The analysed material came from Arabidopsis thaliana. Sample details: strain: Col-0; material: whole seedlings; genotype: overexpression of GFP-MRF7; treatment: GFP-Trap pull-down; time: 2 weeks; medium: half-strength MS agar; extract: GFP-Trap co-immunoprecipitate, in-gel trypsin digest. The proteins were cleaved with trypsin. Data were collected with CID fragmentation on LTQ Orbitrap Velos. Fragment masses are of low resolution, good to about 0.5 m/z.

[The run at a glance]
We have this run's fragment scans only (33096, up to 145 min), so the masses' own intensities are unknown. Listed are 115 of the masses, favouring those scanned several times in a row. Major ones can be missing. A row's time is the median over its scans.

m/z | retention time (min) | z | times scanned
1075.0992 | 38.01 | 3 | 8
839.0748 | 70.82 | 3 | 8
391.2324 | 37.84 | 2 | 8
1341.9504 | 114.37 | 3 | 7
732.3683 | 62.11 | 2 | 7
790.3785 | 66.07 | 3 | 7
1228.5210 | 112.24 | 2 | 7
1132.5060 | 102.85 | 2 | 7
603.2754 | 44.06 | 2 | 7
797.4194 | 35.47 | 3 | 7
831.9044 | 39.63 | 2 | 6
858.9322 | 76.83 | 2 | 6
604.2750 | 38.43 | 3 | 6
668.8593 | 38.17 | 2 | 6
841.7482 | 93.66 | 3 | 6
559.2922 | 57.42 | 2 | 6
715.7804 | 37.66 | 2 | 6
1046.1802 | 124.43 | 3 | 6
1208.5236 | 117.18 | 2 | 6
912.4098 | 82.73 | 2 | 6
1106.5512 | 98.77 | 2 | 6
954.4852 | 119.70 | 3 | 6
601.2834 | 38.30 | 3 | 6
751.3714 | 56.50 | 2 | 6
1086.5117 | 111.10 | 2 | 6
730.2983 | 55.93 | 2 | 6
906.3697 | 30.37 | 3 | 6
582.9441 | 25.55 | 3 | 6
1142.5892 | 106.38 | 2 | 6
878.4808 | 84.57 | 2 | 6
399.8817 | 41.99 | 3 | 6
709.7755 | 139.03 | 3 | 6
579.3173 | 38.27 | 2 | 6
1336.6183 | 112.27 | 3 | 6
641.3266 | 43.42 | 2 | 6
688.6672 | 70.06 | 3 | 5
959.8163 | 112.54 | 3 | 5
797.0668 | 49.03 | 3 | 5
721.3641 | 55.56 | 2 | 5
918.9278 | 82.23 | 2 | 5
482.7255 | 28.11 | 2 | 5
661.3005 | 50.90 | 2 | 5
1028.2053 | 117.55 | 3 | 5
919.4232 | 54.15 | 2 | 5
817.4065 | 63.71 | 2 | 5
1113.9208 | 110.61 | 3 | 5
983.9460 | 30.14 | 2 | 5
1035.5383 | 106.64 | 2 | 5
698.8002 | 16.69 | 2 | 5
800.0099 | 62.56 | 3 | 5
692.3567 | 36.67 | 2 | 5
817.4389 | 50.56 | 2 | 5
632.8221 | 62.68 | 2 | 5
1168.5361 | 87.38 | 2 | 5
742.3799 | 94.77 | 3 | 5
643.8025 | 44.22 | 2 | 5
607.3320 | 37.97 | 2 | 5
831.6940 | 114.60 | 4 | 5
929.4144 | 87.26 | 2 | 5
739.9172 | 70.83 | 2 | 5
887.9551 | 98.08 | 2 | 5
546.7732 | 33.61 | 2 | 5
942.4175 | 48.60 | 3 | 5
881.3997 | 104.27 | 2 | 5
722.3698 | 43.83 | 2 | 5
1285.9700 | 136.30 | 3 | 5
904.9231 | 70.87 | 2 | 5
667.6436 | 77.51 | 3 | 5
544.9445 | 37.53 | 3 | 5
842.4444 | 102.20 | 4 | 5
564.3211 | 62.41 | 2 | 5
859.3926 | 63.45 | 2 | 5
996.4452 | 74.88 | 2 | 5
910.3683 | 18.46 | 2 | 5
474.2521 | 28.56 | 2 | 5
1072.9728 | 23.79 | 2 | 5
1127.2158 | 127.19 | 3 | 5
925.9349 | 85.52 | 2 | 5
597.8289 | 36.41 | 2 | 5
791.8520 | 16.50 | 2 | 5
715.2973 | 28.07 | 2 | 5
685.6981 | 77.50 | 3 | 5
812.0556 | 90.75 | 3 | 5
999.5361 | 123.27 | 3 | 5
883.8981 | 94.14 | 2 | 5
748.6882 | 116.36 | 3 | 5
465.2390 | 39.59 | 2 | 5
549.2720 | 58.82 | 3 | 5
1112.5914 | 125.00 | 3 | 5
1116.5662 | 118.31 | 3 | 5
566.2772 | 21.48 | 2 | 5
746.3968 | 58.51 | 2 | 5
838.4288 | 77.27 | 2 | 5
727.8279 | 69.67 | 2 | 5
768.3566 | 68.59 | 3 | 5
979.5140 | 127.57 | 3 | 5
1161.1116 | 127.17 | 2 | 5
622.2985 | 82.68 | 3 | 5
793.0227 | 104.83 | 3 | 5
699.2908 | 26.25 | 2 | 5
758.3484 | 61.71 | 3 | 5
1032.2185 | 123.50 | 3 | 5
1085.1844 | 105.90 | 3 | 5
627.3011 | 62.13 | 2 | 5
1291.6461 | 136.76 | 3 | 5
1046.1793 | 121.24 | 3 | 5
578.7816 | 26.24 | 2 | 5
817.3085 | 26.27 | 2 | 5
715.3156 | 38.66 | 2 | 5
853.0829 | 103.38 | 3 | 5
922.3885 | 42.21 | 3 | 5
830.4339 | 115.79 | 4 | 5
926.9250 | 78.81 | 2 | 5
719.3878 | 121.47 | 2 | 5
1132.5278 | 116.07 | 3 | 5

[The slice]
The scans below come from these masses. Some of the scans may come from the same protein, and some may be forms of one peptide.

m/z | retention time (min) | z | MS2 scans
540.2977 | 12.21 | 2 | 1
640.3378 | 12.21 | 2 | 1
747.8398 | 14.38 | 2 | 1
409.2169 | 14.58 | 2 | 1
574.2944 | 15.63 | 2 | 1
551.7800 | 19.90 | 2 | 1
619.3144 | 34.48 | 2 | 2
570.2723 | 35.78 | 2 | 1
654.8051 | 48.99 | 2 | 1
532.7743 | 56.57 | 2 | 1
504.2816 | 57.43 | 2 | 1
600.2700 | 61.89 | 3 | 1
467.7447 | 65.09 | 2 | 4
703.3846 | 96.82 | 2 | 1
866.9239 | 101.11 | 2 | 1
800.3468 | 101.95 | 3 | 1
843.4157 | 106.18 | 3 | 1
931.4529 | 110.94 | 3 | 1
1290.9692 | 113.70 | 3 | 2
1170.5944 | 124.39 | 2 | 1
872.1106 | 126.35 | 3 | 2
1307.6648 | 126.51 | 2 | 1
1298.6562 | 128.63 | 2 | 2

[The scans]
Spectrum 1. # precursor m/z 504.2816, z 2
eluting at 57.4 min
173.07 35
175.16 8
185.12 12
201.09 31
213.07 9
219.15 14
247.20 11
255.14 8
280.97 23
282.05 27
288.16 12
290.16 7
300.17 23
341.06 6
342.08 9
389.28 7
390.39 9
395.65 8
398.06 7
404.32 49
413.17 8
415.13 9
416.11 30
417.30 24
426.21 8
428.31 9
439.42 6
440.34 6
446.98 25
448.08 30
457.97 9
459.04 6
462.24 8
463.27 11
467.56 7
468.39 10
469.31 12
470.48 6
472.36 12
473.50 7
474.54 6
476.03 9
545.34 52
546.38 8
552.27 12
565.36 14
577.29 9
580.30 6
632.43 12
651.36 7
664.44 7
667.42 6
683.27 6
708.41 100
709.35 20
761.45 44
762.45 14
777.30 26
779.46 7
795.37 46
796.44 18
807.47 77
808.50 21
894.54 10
Fragment assignments: 175.16 (y1) | 288.16 (y2) | 417.30 (y3) | 545.34 (y4) | 708.41 (y5) | 807.47 (y6) | 404.32 (y6++) | 201.09 (b2) | 300.17 (b3) | 463.27 (b4) | 173.07 (a2) | 546.38 (y4 isotope) | 709.35 (y5 isotope) | 808.50 (y6 isotope)
Shortlist: {"SLVYQELR": "99%"}
Protein: Long-chain-fatty-acid--[acyl-carrier-protein] ligase AEE15, chloroplastic (AAE15, Q8W471)

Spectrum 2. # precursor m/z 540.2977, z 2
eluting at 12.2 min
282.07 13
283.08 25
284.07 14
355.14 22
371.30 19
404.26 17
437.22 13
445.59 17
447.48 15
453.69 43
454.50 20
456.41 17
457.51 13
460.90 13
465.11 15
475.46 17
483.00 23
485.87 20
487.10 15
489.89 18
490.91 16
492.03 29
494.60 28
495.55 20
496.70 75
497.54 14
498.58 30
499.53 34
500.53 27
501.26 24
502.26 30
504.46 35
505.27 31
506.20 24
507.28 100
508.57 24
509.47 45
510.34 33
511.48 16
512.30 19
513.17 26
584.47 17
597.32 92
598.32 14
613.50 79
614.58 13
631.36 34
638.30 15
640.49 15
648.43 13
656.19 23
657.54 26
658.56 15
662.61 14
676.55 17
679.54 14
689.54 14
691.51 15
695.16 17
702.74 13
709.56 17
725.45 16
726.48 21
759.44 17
Fragment assignments: 371.30 (y3) | 597.32 (y5) | 725.45 (y6) | 355.14 (b4) | 598.32 (y5 isotope)
Shortlist: {"PAGEKPEPVR": "99%"}
Protein: Small ribosomal subunit protein uS19x (RPS15D, Q9FY64)

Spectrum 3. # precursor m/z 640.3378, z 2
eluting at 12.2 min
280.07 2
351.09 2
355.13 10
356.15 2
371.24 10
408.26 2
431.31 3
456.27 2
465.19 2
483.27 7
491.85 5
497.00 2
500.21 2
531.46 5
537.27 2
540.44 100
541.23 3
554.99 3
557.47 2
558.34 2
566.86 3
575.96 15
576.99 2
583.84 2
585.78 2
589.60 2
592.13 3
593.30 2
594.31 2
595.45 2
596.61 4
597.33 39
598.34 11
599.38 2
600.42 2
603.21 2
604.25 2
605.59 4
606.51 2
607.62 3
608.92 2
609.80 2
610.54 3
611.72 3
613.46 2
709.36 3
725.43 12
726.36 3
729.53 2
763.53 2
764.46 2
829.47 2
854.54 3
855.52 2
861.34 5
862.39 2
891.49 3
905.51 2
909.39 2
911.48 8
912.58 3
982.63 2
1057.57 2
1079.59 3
Relative to scan 2, this peptide measures about 200.08 Da heavier. The peaks in common include that scan's y3, y5 and y6.
Fragment assignments: 371.24 (y3) | 597.33 (y5) | 725.43 (y6) | 854.54 (y7) | 911.48 (y8) | 456.27 (y8++) | 982.63 (y9) | 491.85 (y9++) | 1079.59 (y10) | 540.44 (y10++) | 575.96 (y11++) | 909.39 (b9) | 483.27 (y4-NH3) | 351.09 (b4-H2O) | 891.49 (b9-H2O) | 598.34 (y5 isotope) | 726.36 (y6 isotope) | 855.52 (y7 isotope) | 912.58 (y8 isotope)
Shortlist: {"EAPAGEKPEPVR": "99%"}
Protein: Small ribosomal subunit protein uS19x (RPS15D, Q9FY64)

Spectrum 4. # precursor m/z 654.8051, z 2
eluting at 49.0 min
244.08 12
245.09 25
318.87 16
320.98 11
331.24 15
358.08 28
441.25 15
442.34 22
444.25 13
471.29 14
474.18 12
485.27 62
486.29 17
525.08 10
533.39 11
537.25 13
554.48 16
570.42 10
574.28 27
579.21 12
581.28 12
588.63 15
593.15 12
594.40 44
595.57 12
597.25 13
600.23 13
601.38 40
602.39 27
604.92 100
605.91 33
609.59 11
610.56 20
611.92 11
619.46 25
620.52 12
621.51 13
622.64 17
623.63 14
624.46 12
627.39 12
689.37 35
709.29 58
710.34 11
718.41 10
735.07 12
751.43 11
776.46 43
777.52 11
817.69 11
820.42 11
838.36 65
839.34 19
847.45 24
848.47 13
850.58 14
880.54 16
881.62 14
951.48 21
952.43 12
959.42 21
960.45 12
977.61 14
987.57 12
Fragment assignments: 581.28 (y5) | 709.29 (y7) | 838.36 (y8) | 951.48 (y9) | 597.25 (y11++) | 245.09 (b2) | 358.08 (b3) | 471.29 (b4) | 600.23 (b5) | 839.34 (y8 isotope) | 952.43 (y9 isotope)
Shortlist: {"DELLEAGM[Oxidation]ADTK": "99%"}
Protein: Vesicle transport v-SNARE 11 (VTI11, Q9SEL6)

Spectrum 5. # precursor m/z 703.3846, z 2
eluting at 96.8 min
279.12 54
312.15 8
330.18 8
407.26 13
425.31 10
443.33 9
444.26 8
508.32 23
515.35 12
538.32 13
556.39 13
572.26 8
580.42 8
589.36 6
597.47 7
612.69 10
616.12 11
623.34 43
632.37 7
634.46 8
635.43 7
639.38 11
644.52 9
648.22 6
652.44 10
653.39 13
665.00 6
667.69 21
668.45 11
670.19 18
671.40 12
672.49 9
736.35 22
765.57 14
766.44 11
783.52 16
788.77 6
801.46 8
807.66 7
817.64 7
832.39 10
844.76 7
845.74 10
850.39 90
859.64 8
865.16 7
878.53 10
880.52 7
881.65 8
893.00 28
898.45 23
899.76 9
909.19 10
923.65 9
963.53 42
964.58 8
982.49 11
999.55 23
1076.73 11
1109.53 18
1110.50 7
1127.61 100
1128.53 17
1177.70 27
Fragment assignments: 279.12 (y2) | 407.26 (y3) | 508.32 (y4) | 623.34 (y5) | 736.35 (y6) | 850.39 (y7) | 963.53 (y8) | 1076.73 (y9) | 1177.70 (y10) | 589.36 (y10++) | 330.18 (b3) | 443.33 (b4) | 556.39 (b5) | 783.52 (b7) | 898.45 (b8) | 999.55 (b9) | 1127.61 (b10) | 832.39 (y7-H2O) | 312.15 (b3-H2O) | 425.31 (b4-H2O) | 538.32 (b5-H2O) | 652.44 (b6-H2O) | 653.39 (b6-NH3) | 880.52 (b8-H2O) | 982.49 (b9-NH3) | 964.58 (y8 isotope) | 1128.53 (b10 isotope)
Shortlist: {"VETLLNLDTKPY": "99%"}
Protein: Glutamine synthetase, chloroplastic/mitochondrial (GLN2, Q43127)

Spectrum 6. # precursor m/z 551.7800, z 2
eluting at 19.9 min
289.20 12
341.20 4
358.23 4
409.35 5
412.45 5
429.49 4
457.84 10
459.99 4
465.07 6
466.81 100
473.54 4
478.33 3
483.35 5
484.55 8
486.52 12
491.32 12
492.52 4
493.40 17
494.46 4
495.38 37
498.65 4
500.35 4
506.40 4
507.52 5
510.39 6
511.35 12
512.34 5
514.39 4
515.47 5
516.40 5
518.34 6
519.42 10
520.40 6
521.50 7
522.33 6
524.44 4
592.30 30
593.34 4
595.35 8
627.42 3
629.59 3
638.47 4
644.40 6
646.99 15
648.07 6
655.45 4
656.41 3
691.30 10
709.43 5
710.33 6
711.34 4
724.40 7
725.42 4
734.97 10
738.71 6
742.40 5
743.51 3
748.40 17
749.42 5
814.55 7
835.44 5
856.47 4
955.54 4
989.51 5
Fragment assignments: 289.20 (y2) | 491.32 (y4) | 592.30 (y5) | 691.30 (y6) | 748.40 (y7) | 835.44 (y8) | 466.81 (y9++) | 989.51 (y10) | 495.38 (y10++) | 511.35 (b6) | 814.55 (b9) | 457.84 (y9-H2O++) | 493.40 (b6-H2O) | 595.35 (b7-NH3) | 483.35 (a6) | 494.46 (b6-H2O isotope) | 512.34 (b6 isotope) | 593.34 (y5 isotope) | 749.42 (y7 isotope)
Shortlist: {"IGPSGVTSDNR": "99%"}
Protein: Subtilisin-like protease SBT1.5 (SBT1.5, Q9LUM3)

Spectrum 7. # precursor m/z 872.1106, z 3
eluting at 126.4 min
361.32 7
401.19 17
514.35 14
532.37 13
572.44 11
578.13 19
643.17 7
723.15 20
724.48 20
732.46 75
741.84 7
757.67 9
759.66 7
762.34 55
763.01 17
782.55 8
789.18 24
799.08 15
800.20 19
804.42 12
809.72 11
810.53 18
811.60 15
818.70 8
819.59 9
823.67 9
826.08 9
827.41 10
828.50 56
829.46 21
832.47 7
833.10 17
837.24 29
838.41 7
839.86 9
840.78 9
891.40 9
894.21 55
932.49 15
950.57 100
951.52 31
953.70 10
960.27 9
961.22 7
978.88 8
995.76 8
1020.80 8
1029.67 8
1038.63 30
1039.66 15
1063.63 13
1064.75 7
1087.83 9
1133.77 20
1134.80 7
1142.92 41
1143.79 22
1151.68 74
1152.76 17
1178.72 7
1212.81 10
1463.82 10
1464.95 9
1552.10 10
Fragment assignments: 361.32 (y2) | 950.57 (y7) | 1063.63 (y8) | 532.37 (y8++) | 1178.72 (y9) | 1463.82 (y12) | 732.46 (y12++) | 789.18 (y13++) | 894.21 (y15++) | 828.50 (b8) | 1038.63 (b10) | 1151.68 (b11) | 833.10 (b16++) | 810.53 (b8-H2O) | 1133.77 (b11-H2O) | 932.49 (y7-H2O or b18++) | 829.46 (b8 isotope) | 951.52 (y7 isotope) | 1039.66 (b10 isotope) | 1064.75 (y8 isotope) | 1134.80 (b11-H2O isotope) | 1152.76 (b11 isotope) | 1464.95 (y12 isotope)
Shortlist: {"LPTDTQTAPILPTSDLPTEFDWR": "90%"}
Protein: Probable cysteine protease RD19C (RD19C, Q9SUL1)

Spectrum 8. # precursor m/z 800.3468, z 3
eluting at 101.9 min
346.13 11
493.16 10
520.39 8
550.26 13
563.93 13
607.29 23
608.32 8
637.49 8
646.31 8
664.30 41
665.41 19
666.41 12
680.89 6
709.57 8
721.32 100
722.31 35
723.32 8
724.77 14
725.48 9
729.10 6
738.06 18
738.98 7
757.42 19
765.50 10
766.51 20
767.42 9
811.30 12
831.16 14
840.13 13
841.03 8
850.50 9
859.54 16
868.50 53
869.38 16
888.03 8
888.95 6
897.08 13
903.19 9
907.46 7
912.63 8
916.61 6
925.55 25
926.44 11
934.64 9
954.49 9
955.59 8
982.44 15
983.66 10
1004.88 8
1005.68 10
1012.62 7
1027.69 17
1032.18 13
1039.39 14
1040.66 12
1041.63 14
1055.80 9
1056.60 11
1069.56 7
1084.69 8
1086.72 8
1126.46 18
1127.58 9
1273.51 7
Fragment assignments: 346.13 (y4) | 493.16 (y5) | 550.26 (y6) | 607.29 (y7) | 721.32 (y9) | 1039.39 (y13) | 520.39 (y13++) | 1012.62 (y25++) | 811.30 (b10) | 1069.56 (b14) | 680.89 (b17++) | 840.13 (b21++) | 897.08 (b23++) | 1027.69 (b26++) | 1084.69 (b28++) | 888.03 (b23-H2O++) | 916.61 (b24-H2O++) | 563.93 (b15++ or y14++) | 646.31 (y8-H2O or b9-H2O) | 664.30 (y8 or b9) | 738.06 (y18++ or b19++) | 757.42 (b20-H2O++ or y19-H2O++) | 766.51 (y19++ or b20++) | 859.54 (b22-H2O++ or y21-H2O++) | 925.55 (b24++ or y11) | 982.44 (y12 or b13) | 1126.46 (y14 or b15) | 608.32 (y7 isotope) | 722.31 (y9 isotope)
Shortlist: {"GGGFGGGSSFGGGSGFSGGGFGGGGFGGGR": "99%"}
Protein: Keratin, type II cytoskeletal 2 epidermal (KRT2, P35908, Homo sapiens) (or a close relative), a common contaminant

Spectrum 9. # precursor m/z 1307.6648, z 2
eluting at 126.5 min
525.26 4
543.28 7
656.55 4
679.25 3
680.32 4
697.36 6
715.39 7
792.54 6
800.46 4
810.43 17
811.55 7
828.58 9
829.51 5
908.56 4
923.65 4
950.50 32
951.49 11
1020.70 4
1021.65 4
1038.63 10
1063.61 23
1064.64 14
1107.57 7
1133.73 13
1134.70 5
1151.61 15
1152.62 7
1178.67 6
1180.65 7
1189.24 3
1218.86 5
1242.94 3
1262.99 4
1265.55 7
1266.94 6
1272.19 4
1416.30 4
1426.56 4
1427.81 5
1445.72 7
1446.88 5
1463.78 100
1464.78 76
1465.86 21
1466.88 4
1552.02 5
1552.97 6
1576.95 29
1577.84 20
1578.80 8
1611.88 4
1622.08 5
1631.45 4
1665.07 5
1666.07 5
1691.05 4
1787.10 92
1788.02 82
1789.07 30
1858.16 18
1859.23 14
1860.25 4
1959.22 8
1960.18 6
The same neutral mass as scan 7, in a different charge state and at about the same time. The peaks in common include that scan's b8, b10, b11, y7, y8, y9 and y12.
Fragment assignments: 950.50 (y7) | 1063.61 (y8) | 1178.67 (y9) | 1265.55 (y10) | 1463.78 (y12) | 1576.95 (y13) | 1787.10 (y15) | 1858.16 (y16) | 1959.22 (y17) | 656.55 (b6) | 828.58 (b8) | 1038.63 (b10) | 1151.61 (b11) | 1552.02 (b15) | 1665.07 (b16) | 1445.72 (y12-H2O) | 810.43 (b8-H2O) | 908.56 (b9-NH3) | 1020.70 (b10-H2O) | 1133.73 (b11-H2O) | 800.46 (a8) | 829.51 (b8 isotope) | 951.49 (y7 isotope) | 1064.64 (y8 isotope) | 1152.62 (b11 isotope) | 1464.78 (y12 isotope) | 1577.84 (y13 isotope) | 1666.07 (b16 isotope) | 1788.02 (y15 isotope) | 1859.23 (y16 isotope) | 1960.18 (y17 isotope)
Shortlist: {"LPTDTQTAPILPTSDLPTEFDWR": "90%"}
Protein: Probable cysteine protease RD19C (RD19C, Q9SUL1)

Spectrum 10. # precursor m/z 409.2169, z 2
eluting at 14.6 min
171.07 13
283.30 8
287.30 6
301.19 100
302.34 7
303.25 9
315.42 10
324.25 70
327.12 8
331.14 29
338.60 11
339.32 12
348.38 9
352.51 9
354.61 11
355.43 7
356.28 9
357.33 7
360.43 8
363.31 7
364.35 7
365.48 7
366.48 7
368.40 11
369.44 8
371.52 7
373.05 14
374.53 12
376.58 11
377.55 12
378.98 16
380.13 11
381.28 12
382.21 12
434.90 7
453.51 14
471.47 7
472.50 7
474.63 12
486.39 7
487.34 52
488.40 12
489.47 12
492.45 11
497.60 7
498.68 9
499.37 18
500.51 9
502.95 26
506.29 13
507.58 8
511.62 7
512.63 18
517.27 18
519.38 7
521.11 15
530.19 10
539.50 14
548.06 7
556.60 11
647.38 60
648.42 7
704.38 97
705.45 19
Fragment assignments: 301.19 (y3) | 487.34 (y5) | 647.38 (y6) | 324.25 (y6++) | 704.38 (y7) | 171.07 (b2) | 331.14 (b3) | 517.27 (b5) | 303.25 (a3) | 488.40 (y5 isotope) | 648.42 (y6 isotope) | 705.45 (y7 isotope)
Shortlist: {"IGC[Carbamidomethyl]SVPGK": "99%"}
Protein: 1,4-alpha-glucan-branching enzyme 2-1, chloroplastic/amyloplastic (SBE2.1, O23647)

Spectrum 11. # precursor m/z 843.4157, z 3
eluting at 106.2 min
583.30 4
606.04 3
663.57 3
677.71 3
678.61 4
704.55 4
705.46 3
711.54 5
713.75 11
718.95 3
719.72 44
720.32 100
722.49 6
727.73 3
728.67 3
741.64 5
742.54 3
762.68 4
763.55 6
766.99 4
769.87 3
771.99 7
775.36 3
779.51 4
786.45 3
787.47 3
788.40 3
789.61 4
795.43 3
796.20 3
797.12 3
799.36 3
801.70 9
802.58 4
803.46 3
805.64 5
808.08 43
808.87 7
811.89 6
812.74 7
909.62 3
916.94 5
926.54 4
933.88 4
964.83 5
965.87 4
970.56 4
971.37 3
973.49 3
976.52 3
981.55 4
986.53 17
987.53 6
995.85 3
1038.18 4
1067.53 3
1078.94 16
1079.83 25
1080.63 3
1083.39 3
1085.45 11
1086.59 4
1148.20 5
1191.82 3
Fragment assignments: 583.30 (y5) | 711.54 (y6) | 986.53 (y8) | 1085.45 (y9) | 801.70 (y14++) | 926.54 (b9) | 713.75 (b14-H2O++ or b14-NH3++) | 987.53 (y8 isotope) | 1086.59 (y9 isotope)
Shortlist: {"AGHVGNLNYPSFSVVFQQYGESK": "90%"}
Protein: Subtilisin-like protease SBT1.5 (SBT1.5, Q9LUM3)

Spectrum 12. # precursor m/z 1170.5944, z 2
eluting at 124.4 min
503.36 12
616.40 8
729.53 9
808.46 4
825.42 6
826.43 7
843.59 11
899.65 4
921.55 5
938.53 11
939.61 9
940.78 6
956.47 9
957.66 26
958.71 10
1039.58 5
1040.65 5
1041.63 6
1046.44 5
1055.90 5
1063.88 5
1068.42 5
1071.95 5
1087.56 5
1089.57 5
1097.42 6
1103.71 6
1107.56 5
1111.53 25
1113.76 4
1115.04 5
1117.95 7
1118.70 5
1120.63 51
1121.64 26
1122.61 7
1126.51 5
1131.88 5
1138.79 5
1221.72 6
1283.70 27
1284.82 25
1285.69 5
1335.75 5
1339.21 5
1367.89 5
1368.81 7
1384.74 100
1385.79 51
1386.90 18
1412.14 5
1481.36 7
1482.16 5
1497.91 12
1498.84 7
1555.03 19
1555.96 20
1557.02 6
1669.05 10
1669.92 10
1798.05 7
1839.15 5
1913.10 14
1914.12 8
Fragment assignments: 503.36 (y4) | 616.40 (y5) | 729.53 (y6) | 957.66 (y8) | 1120.63 (y9) | 1283.70 (y10) | 1384.74 (y11) | 1497.91 (y12) | 1555.03 (y13) | 1669.05 (y14) | 1798.05 (y15) | 899.65 (y15++) | 1913.10 (y16) | 1063.88 (y19++) | 956.47 (b10) | 1103.71 (y9-NH3) | 1367.89 (y11-NH3) | 825.42 (b9-H2O) | 938.53 (b10-H2O) | 1039.58 (b11-H2O) | 1040.65 (b11-NH3) | 843.59 (y7 or b9) | 939.61 (b10-H2O isotope) | 958.71 (y8 isotope) | 1121.64 (y9 isotope) | 1284.82 (y10 isotope) | 1385.79 (y11 isotope) | 1498.84 (y12 isotope) | 1555.96 (y13 isotope) | 1669.92 (y14 isotope) | 1914.12 (y16 isotope)
Shortlist: {"LTGGVDENGITYYNNLINELK": "99%"}
Protein: Myrosinase 4 (TGG4, Q8GRX1) (or a close relative)

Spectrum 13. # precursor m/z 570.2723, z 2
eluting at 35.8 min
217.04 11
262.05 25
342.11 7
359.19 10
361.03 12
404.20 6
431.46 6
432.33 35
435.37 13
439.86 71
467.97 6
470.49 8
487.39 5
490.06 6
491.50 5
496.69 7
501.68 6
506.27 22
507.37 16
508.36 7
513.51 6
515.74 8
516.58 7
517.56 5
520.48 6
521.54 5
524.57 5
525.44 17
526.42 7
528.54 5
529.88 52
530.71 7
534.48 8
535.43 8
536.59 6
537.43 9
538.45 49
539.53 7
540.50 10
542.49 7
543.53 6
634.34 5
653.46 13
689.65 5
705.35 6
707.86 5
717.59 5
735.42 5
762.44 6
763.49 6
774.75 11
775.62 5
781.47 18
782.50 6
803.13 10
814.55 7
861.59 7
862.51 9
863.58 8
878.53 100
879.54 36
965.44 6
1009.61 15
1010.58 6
Fragment assignments: 435.37 (y3) | 506.27 (y4) | 653.46 (y5) | 781.47 (y6) | 878.53 (y7) | 439.86 (y7++) | 262.05 (b2) | 359.19 (b3) | 487.39 (b4) | 634.34 (b5) | 705.35 (b6) | 965.44 (b8) | 763.49 (y6-H2O) | 861.59 (y7-NH3) | 342.11 (b3-NH3) | 782.50 (y6 isotope) | 879.54 (y7 isotope)
Shortlist: {"M[Oxidation]NPQM[Oxidation]AFIR": "99%"}
Protein: Sterol carrier protein 2 (SCP2, Q9FMN0)

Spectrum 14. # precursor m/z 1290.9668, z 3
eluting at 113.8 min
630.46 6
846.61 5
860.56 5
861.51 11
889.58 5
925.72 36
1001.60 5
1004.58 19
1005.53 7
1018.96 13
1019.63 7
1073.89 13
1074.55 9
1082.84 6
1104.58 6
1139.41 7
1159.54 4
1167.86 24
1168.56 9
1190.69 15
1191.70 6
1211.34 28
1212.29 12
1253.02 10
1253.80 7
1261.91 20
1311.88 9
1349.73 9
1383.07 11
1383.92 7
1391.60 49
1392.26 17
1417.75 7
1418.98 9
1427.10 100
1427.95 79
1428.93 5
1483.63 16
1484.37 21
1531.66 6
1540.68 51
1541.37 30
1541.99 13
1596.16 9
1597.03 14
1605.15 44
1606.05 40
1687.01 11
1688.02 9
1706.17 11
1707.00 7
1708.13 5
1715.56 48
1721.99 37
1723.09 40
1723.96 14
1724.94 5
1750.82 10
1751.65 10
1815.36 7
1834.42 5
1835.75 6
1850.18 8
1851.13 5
Fragment assignments: 630.46 (y6) | 860.56 (y8) | 1004.58 (y10) | 1190.69 (y12) | 1721.99 (y17) | 861.51 (y17++) | 1850.18 (y18) | 925.72 (y18++) | 1018.96 (y20++) | 1082.84 (y21++) | 1139.41 (y22++) | 1167.86 (y23++) | 1211.34 (y24++) | 1261.91 (y25++) | 1391.60 (y27++) | 1427.10 (y28++) | 1483.63 (y29++) | 1540.68 (y30++) | 1605.15 (y31++) | 1750.82 (y34++) | 1815.36 (y35++) | 1019.63 (b9) | 1349.73 (b12) | 1835.75 (b17) | 1834.42 (b35++) | 1417.75 (y28-H2O++) | 1706.17 (y33-H2O++) | 1001.60 (b9-H2O) | 1005.53 (y10 isotope) | 1191.70 (y12 isotope) | 1723.09 (y17 isotope) | 1851.13 (y18 isotope)
Shortlist: {"LEEAGYENIAC[Carbamidomethyl]VTSGLQSVKPGTFESVGSTELQNAGK": "99%"}
Protein: Rhodanese-like domain-containing protein 9, chloroplastic (STR9, O48529)

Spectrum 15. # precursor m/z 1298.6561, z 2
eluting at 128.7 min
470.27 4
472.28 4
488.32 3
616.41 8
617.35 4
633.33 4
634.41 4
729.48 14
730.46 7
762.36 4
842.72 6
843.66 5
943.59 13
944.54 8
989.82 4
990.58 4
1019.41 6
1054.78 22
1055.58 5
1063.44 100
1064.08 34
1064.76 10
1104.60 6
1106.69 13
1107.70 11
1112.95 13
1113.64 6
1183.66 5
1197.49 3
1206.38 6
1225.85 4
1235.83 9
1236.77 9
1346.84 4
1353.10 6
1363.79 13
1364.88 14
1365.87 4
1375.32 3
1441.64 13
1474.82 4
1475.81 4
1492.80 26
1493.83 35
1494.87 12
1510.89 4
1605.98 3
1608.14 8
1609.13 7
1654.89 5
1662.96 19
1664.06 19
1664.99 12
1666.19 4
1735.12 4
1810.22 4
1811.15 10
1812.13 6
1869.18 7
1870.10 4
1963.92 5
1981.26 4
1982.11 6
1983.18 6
Fragment assignments: 488.32 (y4) | 616.41 (y5) | 729.48 (y6) | 842.72 (y7) | 943.59 (y8) | 1106.69 (y9) | 1235.83 (y10) | 1363.79 (y11) | 1492.80 (y12) | 1605.98 (y13) | 1662.96 (y14) | 1063.44 (y17++) | 1112.95 (y18++) | 472.28 (b5) | 1104.60 (b10) | 470.27 (y4-H2O) | 1346.84 (y11-NH3) | 1474.82 (y12-H2O) | 1963.92 (b17-NH3) | 617.35 (y5 isotope) | 730.46 (y6 isotope) | 944.54 (y8 isotope) | 1107.70 (y9 isotope) | 1364.88 (y11 isotope) | 1664.06 (y14 isotope)
Shortlist: {"VSGEVPW[Dioxidation]FGIEQEYTLLQQNVK": "85%"}
Protein: Glutamine synthetase, chloroplastic/mitochondrial (GLN2, Q43127)

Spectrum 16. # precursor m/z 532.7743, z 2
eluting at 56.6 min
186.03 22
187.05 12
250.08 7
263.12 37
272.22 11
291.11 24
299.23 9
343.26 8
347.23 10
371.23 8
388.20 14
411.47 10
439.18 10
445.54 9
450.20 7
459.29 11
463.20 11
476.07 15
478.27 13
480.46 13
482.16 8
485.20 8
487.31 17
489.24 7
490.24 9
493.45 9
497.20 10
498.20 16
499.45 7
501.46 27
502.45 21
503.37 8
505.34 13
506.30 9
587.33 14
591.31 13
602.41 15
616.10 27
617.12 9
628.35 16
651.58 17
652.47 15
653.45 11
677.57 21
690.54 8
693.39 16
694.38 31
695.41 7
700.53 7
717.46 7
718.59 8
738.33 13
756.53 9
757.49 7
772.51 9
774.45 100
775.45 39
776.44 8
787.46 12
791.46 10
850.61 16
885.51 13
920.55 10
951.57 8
Fragment assignments: 388.20 (y3) | 501.46 (y4) | 602.41 (y5) | 717.46 (y6) | 774.45 (y7) | 459.29 (y8++) | 291.11 (b2) | 463.20 (b4) | 272.22 (y2-NH3) | 371.23 (y3-NH3) | 700.53 (y6-NH3) | 450.20 (y8-H2O++) | 263.12 (a2) | 775.45 (y7 isotope)
Shortlist: {"FE[Methyl]GDTLVNR": "90%"}
Protein: Green fluorescent protein (GFP, P42212, Aequorea victoria)

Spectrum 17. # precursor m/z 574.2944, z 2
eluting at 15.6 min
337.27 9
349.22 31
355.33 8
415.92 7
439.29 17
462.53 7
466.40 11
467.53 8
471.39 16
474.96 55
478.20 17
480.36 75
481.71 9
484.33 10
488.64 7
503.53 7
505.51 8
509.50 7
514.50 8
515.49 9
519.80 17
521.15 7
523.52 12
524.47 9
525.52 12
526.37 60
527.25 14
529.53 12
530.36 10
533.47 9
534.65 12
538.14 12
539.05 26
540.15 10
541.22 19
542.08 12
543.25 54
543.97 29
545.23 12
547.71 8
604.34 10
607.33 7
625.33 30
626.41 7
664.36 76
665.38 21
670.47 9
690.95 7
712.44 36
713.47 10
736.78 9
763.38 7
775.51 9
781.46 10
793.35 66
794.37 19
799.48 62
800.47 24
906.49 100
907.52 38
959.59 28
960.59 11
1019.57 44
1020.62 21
Fragment assignments: 349.22 (y2) | 478.20 (y3) | 607.33 (y4) | 664.36 (y5) | 793.35 (y6) | 906.49 (y7) | 1019.57 (y8) | 355.33 (b3) | 484.33 (b4) | 670.47 (b6) | 799.48 (b7) | 959.59 (b8) | 480.36 (b8++) | 337.27 (b3-H2O) | 466.40 (b4-H2O) | 781.46 (b7-H2O) | 665.38 (y5 isotope) | 794.37 (y6 isotope) | 800.47 (b7 isotope) | 907.52 (y7 isotope) | 960.59 (b8 isotope) | 1020.62 (y8 isotope)
Shortlist: {"KLLEGEEC[Carbamidomethyl]R[Methyl]": "90%"}
Protein: Keratin, type II cytoskeletal 2 epidermal (KRT2, P35908, Homo sapiens) (or a close relative), a common contaminant

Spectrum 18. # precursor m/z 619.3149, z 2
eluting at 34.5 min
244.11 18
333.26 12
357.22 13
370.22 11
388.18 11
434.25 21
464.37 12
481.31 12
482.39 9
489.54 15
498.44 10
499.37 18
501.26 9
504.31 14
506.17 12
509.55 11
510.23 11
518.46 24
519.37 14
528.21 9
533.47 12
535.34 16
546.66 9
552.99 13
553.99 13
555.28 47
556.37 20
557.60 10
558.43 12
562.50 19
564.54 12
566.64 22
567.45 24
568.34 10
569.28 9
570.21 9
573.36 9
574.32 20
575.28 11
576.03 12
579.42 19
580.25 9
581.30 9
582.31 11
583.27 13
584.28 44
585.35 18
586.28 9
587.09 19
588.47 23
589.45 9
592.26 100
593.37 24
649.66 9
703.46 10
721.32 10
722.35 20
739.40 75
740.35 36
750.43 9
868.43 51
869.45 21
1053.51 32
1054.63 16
Fragment assignments: 333.26 (y3) | 434.25 (y4) | 535.34 (y5) | 592.26 (y6) | 739.40 (y7) | 868.43 (y8) | 1053.51 (y10) | 370.22 (b4) | 703.46 (b7) | 574.32 (y6-H2O) | 722.35 (y7-NH3) | 481.31 (b5-H2O) | 593.37 (y6 isotope) | 740.35 (y7 isotope) | 869.45 (y8 isotope) | 1054.63 (y10 isotope)
Shortlist: {"LAGQEFGTTTGR": "99%"}
Protein: Adenylosuccinate synthetase, chloroplastic (PURA, Q96529)

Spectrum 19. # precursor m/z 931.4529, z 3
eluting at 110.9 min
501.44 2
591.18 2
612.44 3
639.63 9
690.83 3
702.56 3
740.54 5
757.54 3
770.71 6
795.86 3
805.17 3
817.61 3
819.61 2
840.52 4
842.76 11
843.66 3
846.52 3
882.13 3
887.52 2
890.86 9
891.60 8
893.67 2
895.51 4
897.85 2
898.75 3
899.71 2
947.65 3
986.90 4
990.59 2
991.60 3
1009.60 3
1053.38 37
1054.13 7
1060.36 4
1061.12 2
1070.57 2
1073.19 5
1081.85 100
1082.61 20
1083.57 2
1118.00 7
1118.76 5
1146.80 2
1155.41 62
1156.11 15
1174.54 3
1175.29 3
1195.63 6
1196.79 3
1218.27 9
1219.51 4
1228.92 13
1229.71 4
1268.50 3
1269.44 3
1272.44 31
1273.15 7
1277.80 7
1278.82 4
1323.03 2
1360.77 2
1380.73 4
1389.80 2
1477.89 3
Fragment assignments: 1009.60 (y8) | 1380.73 (y12) | 690.83 (y12++) | 740.54 (y13++) | 840.52 (y15++) | 890.86 (y16++) | 947.65 (y17++) | 1053.38 (y19++) | 1081.85 (y20++) | 1155.41 (y21++) | 1228.92 (y22++) | 1272.44 (y23++) | 842.76 (y23-H2O+++)
Shortlist: {"FTSFFGPN[Deamidated]ITAEVGKGESENLYEVR": "95%"}
Protein: APE1 (AXX17_At5g36010, A0A384KYJ2)

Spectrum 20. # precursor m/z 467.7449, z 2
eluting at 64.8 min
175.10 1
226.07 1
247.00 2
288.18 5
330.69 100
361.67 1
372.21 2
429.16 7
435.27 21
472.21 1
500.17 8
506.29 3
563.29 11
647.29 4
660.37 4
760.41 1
Fragment assignments: 175.10 (y1) | 288.18 (y2) | 435.27 (y3) | 506.29 (y4) | 429.16 (b4) | 500.17 (b5) | 647.29 (b6) | 760.41 (b7)
Shortlist: {"QVNSAM[Oxidation]LR": "95%"}
Protein: PX domain-containing protein EREL1 (EREL1, F4JTJ2)

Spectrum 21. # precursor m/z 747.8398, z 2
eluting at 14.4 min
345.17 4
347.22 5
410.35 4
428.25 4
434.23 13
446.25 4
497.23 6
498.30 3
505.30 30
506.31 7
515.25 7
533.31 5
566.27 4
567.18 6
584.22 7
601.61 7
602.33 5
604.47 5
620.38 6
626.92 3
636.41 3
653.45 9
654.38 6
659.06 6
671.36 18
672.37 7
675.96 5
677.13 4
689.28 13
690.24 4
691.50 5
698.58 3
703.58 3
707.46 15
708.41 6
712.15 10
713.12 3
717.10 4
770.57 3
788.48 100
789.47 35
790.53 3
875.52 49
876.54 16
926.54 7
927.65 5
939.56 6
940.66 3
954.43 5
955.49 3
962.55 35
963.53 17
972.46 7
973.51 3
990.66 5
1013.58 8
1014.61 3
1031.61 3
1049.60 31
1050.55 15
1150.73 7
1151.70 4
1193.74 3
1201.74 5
Fragment assignments: 347.22 (y3) | 434.23 (y4) | 505.30 (y5) | 604.47 (y6) | 691.50 (y7) | 788.48 (y8) | 875.52 (y9) | 962.55 (y10) | 1049.60 (y11) | 1150.73 (y12) | 345.17 (b4) | 446.25 (b5) | 533.31 (b6) | 620.38 (b7) | 707.46 (b8) | 990.66 (b11) | 1031.61 (y11-H2O) | 428.25 (b5-H2O) | 515.25 (b6-H2O) | 602.33 (b7-H2O) | 689.28 (b8-H2O) | 972.46 (b11-H2O) | 506.31 (y5 isotope) | 690.24 (b8-H2O isotope) | 708.41 (b8 isotope) | 789.47 (y8 isotope) | 876.54 (y9 isotope) | 963.53 (y10 isotope) | 973.51 (b11-H2O isotope) | 1050.55 (y11 isotope) | 1151.70 (y12 isotope)
Shortlist: {"AADSTSSSPSVASGDR": "99%"}
Protein: APE1 (AXX17_At5g36010, A0A384KYJ2)

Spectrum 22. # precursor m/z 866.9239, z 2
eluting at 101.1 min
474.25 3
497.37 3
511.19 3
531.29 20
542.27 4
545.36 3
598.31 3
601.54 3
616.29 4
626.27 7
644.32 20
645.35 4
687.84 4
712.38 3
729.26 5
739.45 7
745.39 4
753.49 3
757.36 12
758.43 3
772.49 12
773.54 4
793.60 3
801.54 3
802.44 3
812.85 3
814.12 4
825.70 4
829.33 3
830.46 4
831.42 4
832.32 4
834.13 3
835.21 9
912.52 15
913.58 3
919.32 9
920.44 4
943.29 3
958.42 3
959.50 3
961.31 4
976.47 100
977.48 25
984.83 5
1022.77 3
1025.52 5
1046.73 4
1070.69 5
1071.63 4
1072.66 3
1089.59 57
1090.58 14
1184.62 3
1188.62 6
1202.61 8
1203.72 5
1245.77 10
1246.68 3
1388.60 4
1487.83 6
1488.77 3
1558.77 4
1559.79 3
Fragment assignments: 474.25 (y4) | 531.29 (y5) | 772.49 (y7) | 919.32 (y8) | 976.47 (y9) | 1089.59 (y10) | 1188.62 (y11) | 1245.77 (y12) | 687.84 (y13++) | 745.39 (y14++) | 757.36 (b7) | 961.31 (b9) | 1202.61 (b11) | 1388.60 (b13) | 1487.83 (b14) | 1558.77 (b15) | 958.42 (y9-H2O) | 959.50 (y9-NH3) | 626.27 (b6-H2O) | 739.45 (b7-H2O) | 1184.62 (b11-H2O) | 616.29 (a6) | 644.32 (b6 or y6) | 758.43 (b7 isotope) | 773.54 (y7 isotope) | 920.44 (y8 isotope) | 977.48 (y9 isotope) | 1090.58 (y10 isotope) | 1203.72 (b11 isotope) | 1246.68 (y12 isotope) | 1488.77 (b14 isotope) | 1559.79 (b15 isotope)
Shortlist: {"GWDEGVIGM[Oxidation]QIGEVAR": "99%"}
Protein: Peptidyl-prolyl cis-trans isomerase FKBP12 (FKBP12, Q8LGG0)

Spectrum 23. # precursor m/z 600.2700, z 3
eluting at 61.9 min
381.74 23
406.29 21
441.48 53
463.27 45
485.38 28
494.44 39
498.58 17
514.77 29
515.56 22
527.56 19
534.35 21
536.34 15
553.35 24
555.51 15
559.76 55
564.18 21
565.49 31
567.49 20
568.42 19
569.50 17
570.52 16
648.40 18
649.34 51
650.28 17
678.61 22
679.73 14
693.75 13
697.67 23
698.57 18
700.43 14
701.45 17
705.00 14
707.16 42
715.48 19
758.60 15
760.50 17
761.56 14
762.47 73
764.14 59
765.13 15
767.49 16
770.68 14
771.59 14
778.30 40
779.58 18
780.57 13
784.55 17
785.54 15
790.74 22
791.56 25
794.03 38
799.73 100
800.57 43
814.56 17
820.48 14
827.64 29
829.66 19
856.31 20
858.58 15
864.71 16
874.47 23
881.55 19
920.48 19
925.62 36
Fragment assignments: 406.29 (y3) | 534.35 (y4) | 649.34 (y5) | 778.30 (y6) | 925.62 (y7) | 463.27 (y7++) | 693.75 (y12++) | 758.60 (y13++) | 794.03 (y14++) | 874.47 (b9) | 784.55 (b14++)
Shortlist: {"VLAESESSAFEDQC[Propionamide]GR": "70%"}
Protein: Beta carbonic anhydrase 2, chloroplastic (BCA2, P42737), if the peptide is right

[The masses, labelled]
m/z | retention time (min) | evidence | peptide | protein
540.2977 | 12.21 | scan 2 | PAGEKPEPVR | RPS15D
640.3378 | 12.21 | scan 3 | EAPAGEKPEPVR | RPS15D
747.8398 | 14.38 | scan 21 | AADSTSSSPSVASGDR | APE1 (A0A384KYJ2)
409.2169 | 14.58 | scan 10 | IGC[Carbamidomethyl]SVPGK | SBE2.1
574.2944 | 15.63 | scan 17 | KLLEGEEC[Carbamidomethyl]R[Methyl] | KRT2 of Homo sapiens (or a close relative), a contaminant
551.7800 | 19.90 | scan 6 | IGPSGVTSDNR | SBT1.5
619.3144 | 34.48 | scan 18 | LAGQEFGTTTGR | PURA
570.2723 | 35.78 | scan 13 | M[Oxidation]NPQM[Oxidation]AFIR | SCP2
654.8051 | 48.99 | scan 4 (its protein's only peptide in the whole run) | DELLEAGM[Oxidation]ADTK | VTI11 (rests on one peptide)
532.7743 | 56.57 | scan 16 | FE[Methyl]GDTLVNR | GFP
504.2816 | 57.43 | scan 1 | SLVYQELR | AAE15
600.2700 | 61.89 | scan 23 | VLAESESSAFEDQC[Propionamide]GR (uncertain) | BCA2, if the peptide is right
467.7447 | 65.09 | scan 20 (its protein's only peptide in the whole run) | QVNSAM[Oxidation]LR | EREL1 (rests on one peptide)
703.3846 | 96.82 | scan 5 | VETLLNLDTKPY | GLN2
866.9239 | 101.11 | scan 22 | GWDEGVIGM[Oxidation]QIGEVAR | FKBP12
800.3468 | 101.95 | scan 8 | GGGFGGGSSFGGGSGFSGGGFGGGGFGGGR | KRT2 of Homo sapiens (or a close relative), a contaminant
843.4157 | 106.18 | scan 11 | AGHVGNLNYPSFSVVFQQYGESK | SBT1.5
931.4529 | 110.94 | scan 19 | FTSFFGPN[Deamidated]ITAEVGKGESENLYEVR | APE1 (A0A384KYJ2)
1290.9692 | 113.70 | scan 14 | LEEAGYENIAC[Carbamidomethyl]VTSGLQSVKPGTFESVGSTELQNAGK | STR9
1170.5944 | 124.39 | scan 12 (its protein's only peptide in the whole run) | LTGGVDENGITYYNNLINELK | TGG4 (or a close relative) (rests on one peptide)
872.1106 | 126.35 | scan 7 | LPTDTQTAPILPTSDLPTEFDWR | RD19C
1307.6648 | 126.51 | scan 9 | LPTDTQTAPILPTSDLPTEFDWR | RD19C
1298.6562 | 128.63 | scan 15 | VSGEVPW[Dioxidation]FGIEQEYTLLQQNVK | GLN2

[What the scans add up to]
- Scans 2 and 3: 2 peptides of Small ribosomal subunit protein uS19x (RPS15D, Q9FY64). These scans cover residues 73-84 of its 152 residues.
- Scans 5 and 15: 2 peptides of Glutamine synthetase, chloroplastic/mitochondrial (GLN2, Q43127). These scans cover residues 62-73 and 177-198 of its 430 residues.
- Scans 6 and 11: 2 peptides of Subtilisin-like protease SBT1.5 (SBT1.5, Q9LUM3). These scans cover residues 528-538 and 660-682 of its 775 residues.
- Scans 8 and 17: 2 peptides of Keratin, type II cytoskeletal 2 epidermal (KRT2, P35908, Homo sapiens), a common contaminant. These scans cover residues 93-122 and 482-490 of its 639 residues.
- Scans 19 and 21: 2 peptides of APE1 (AXX17_At5g36010, A0A384KYJ2). These scans cover residues 66-81 and 248-272 of its 286 residues.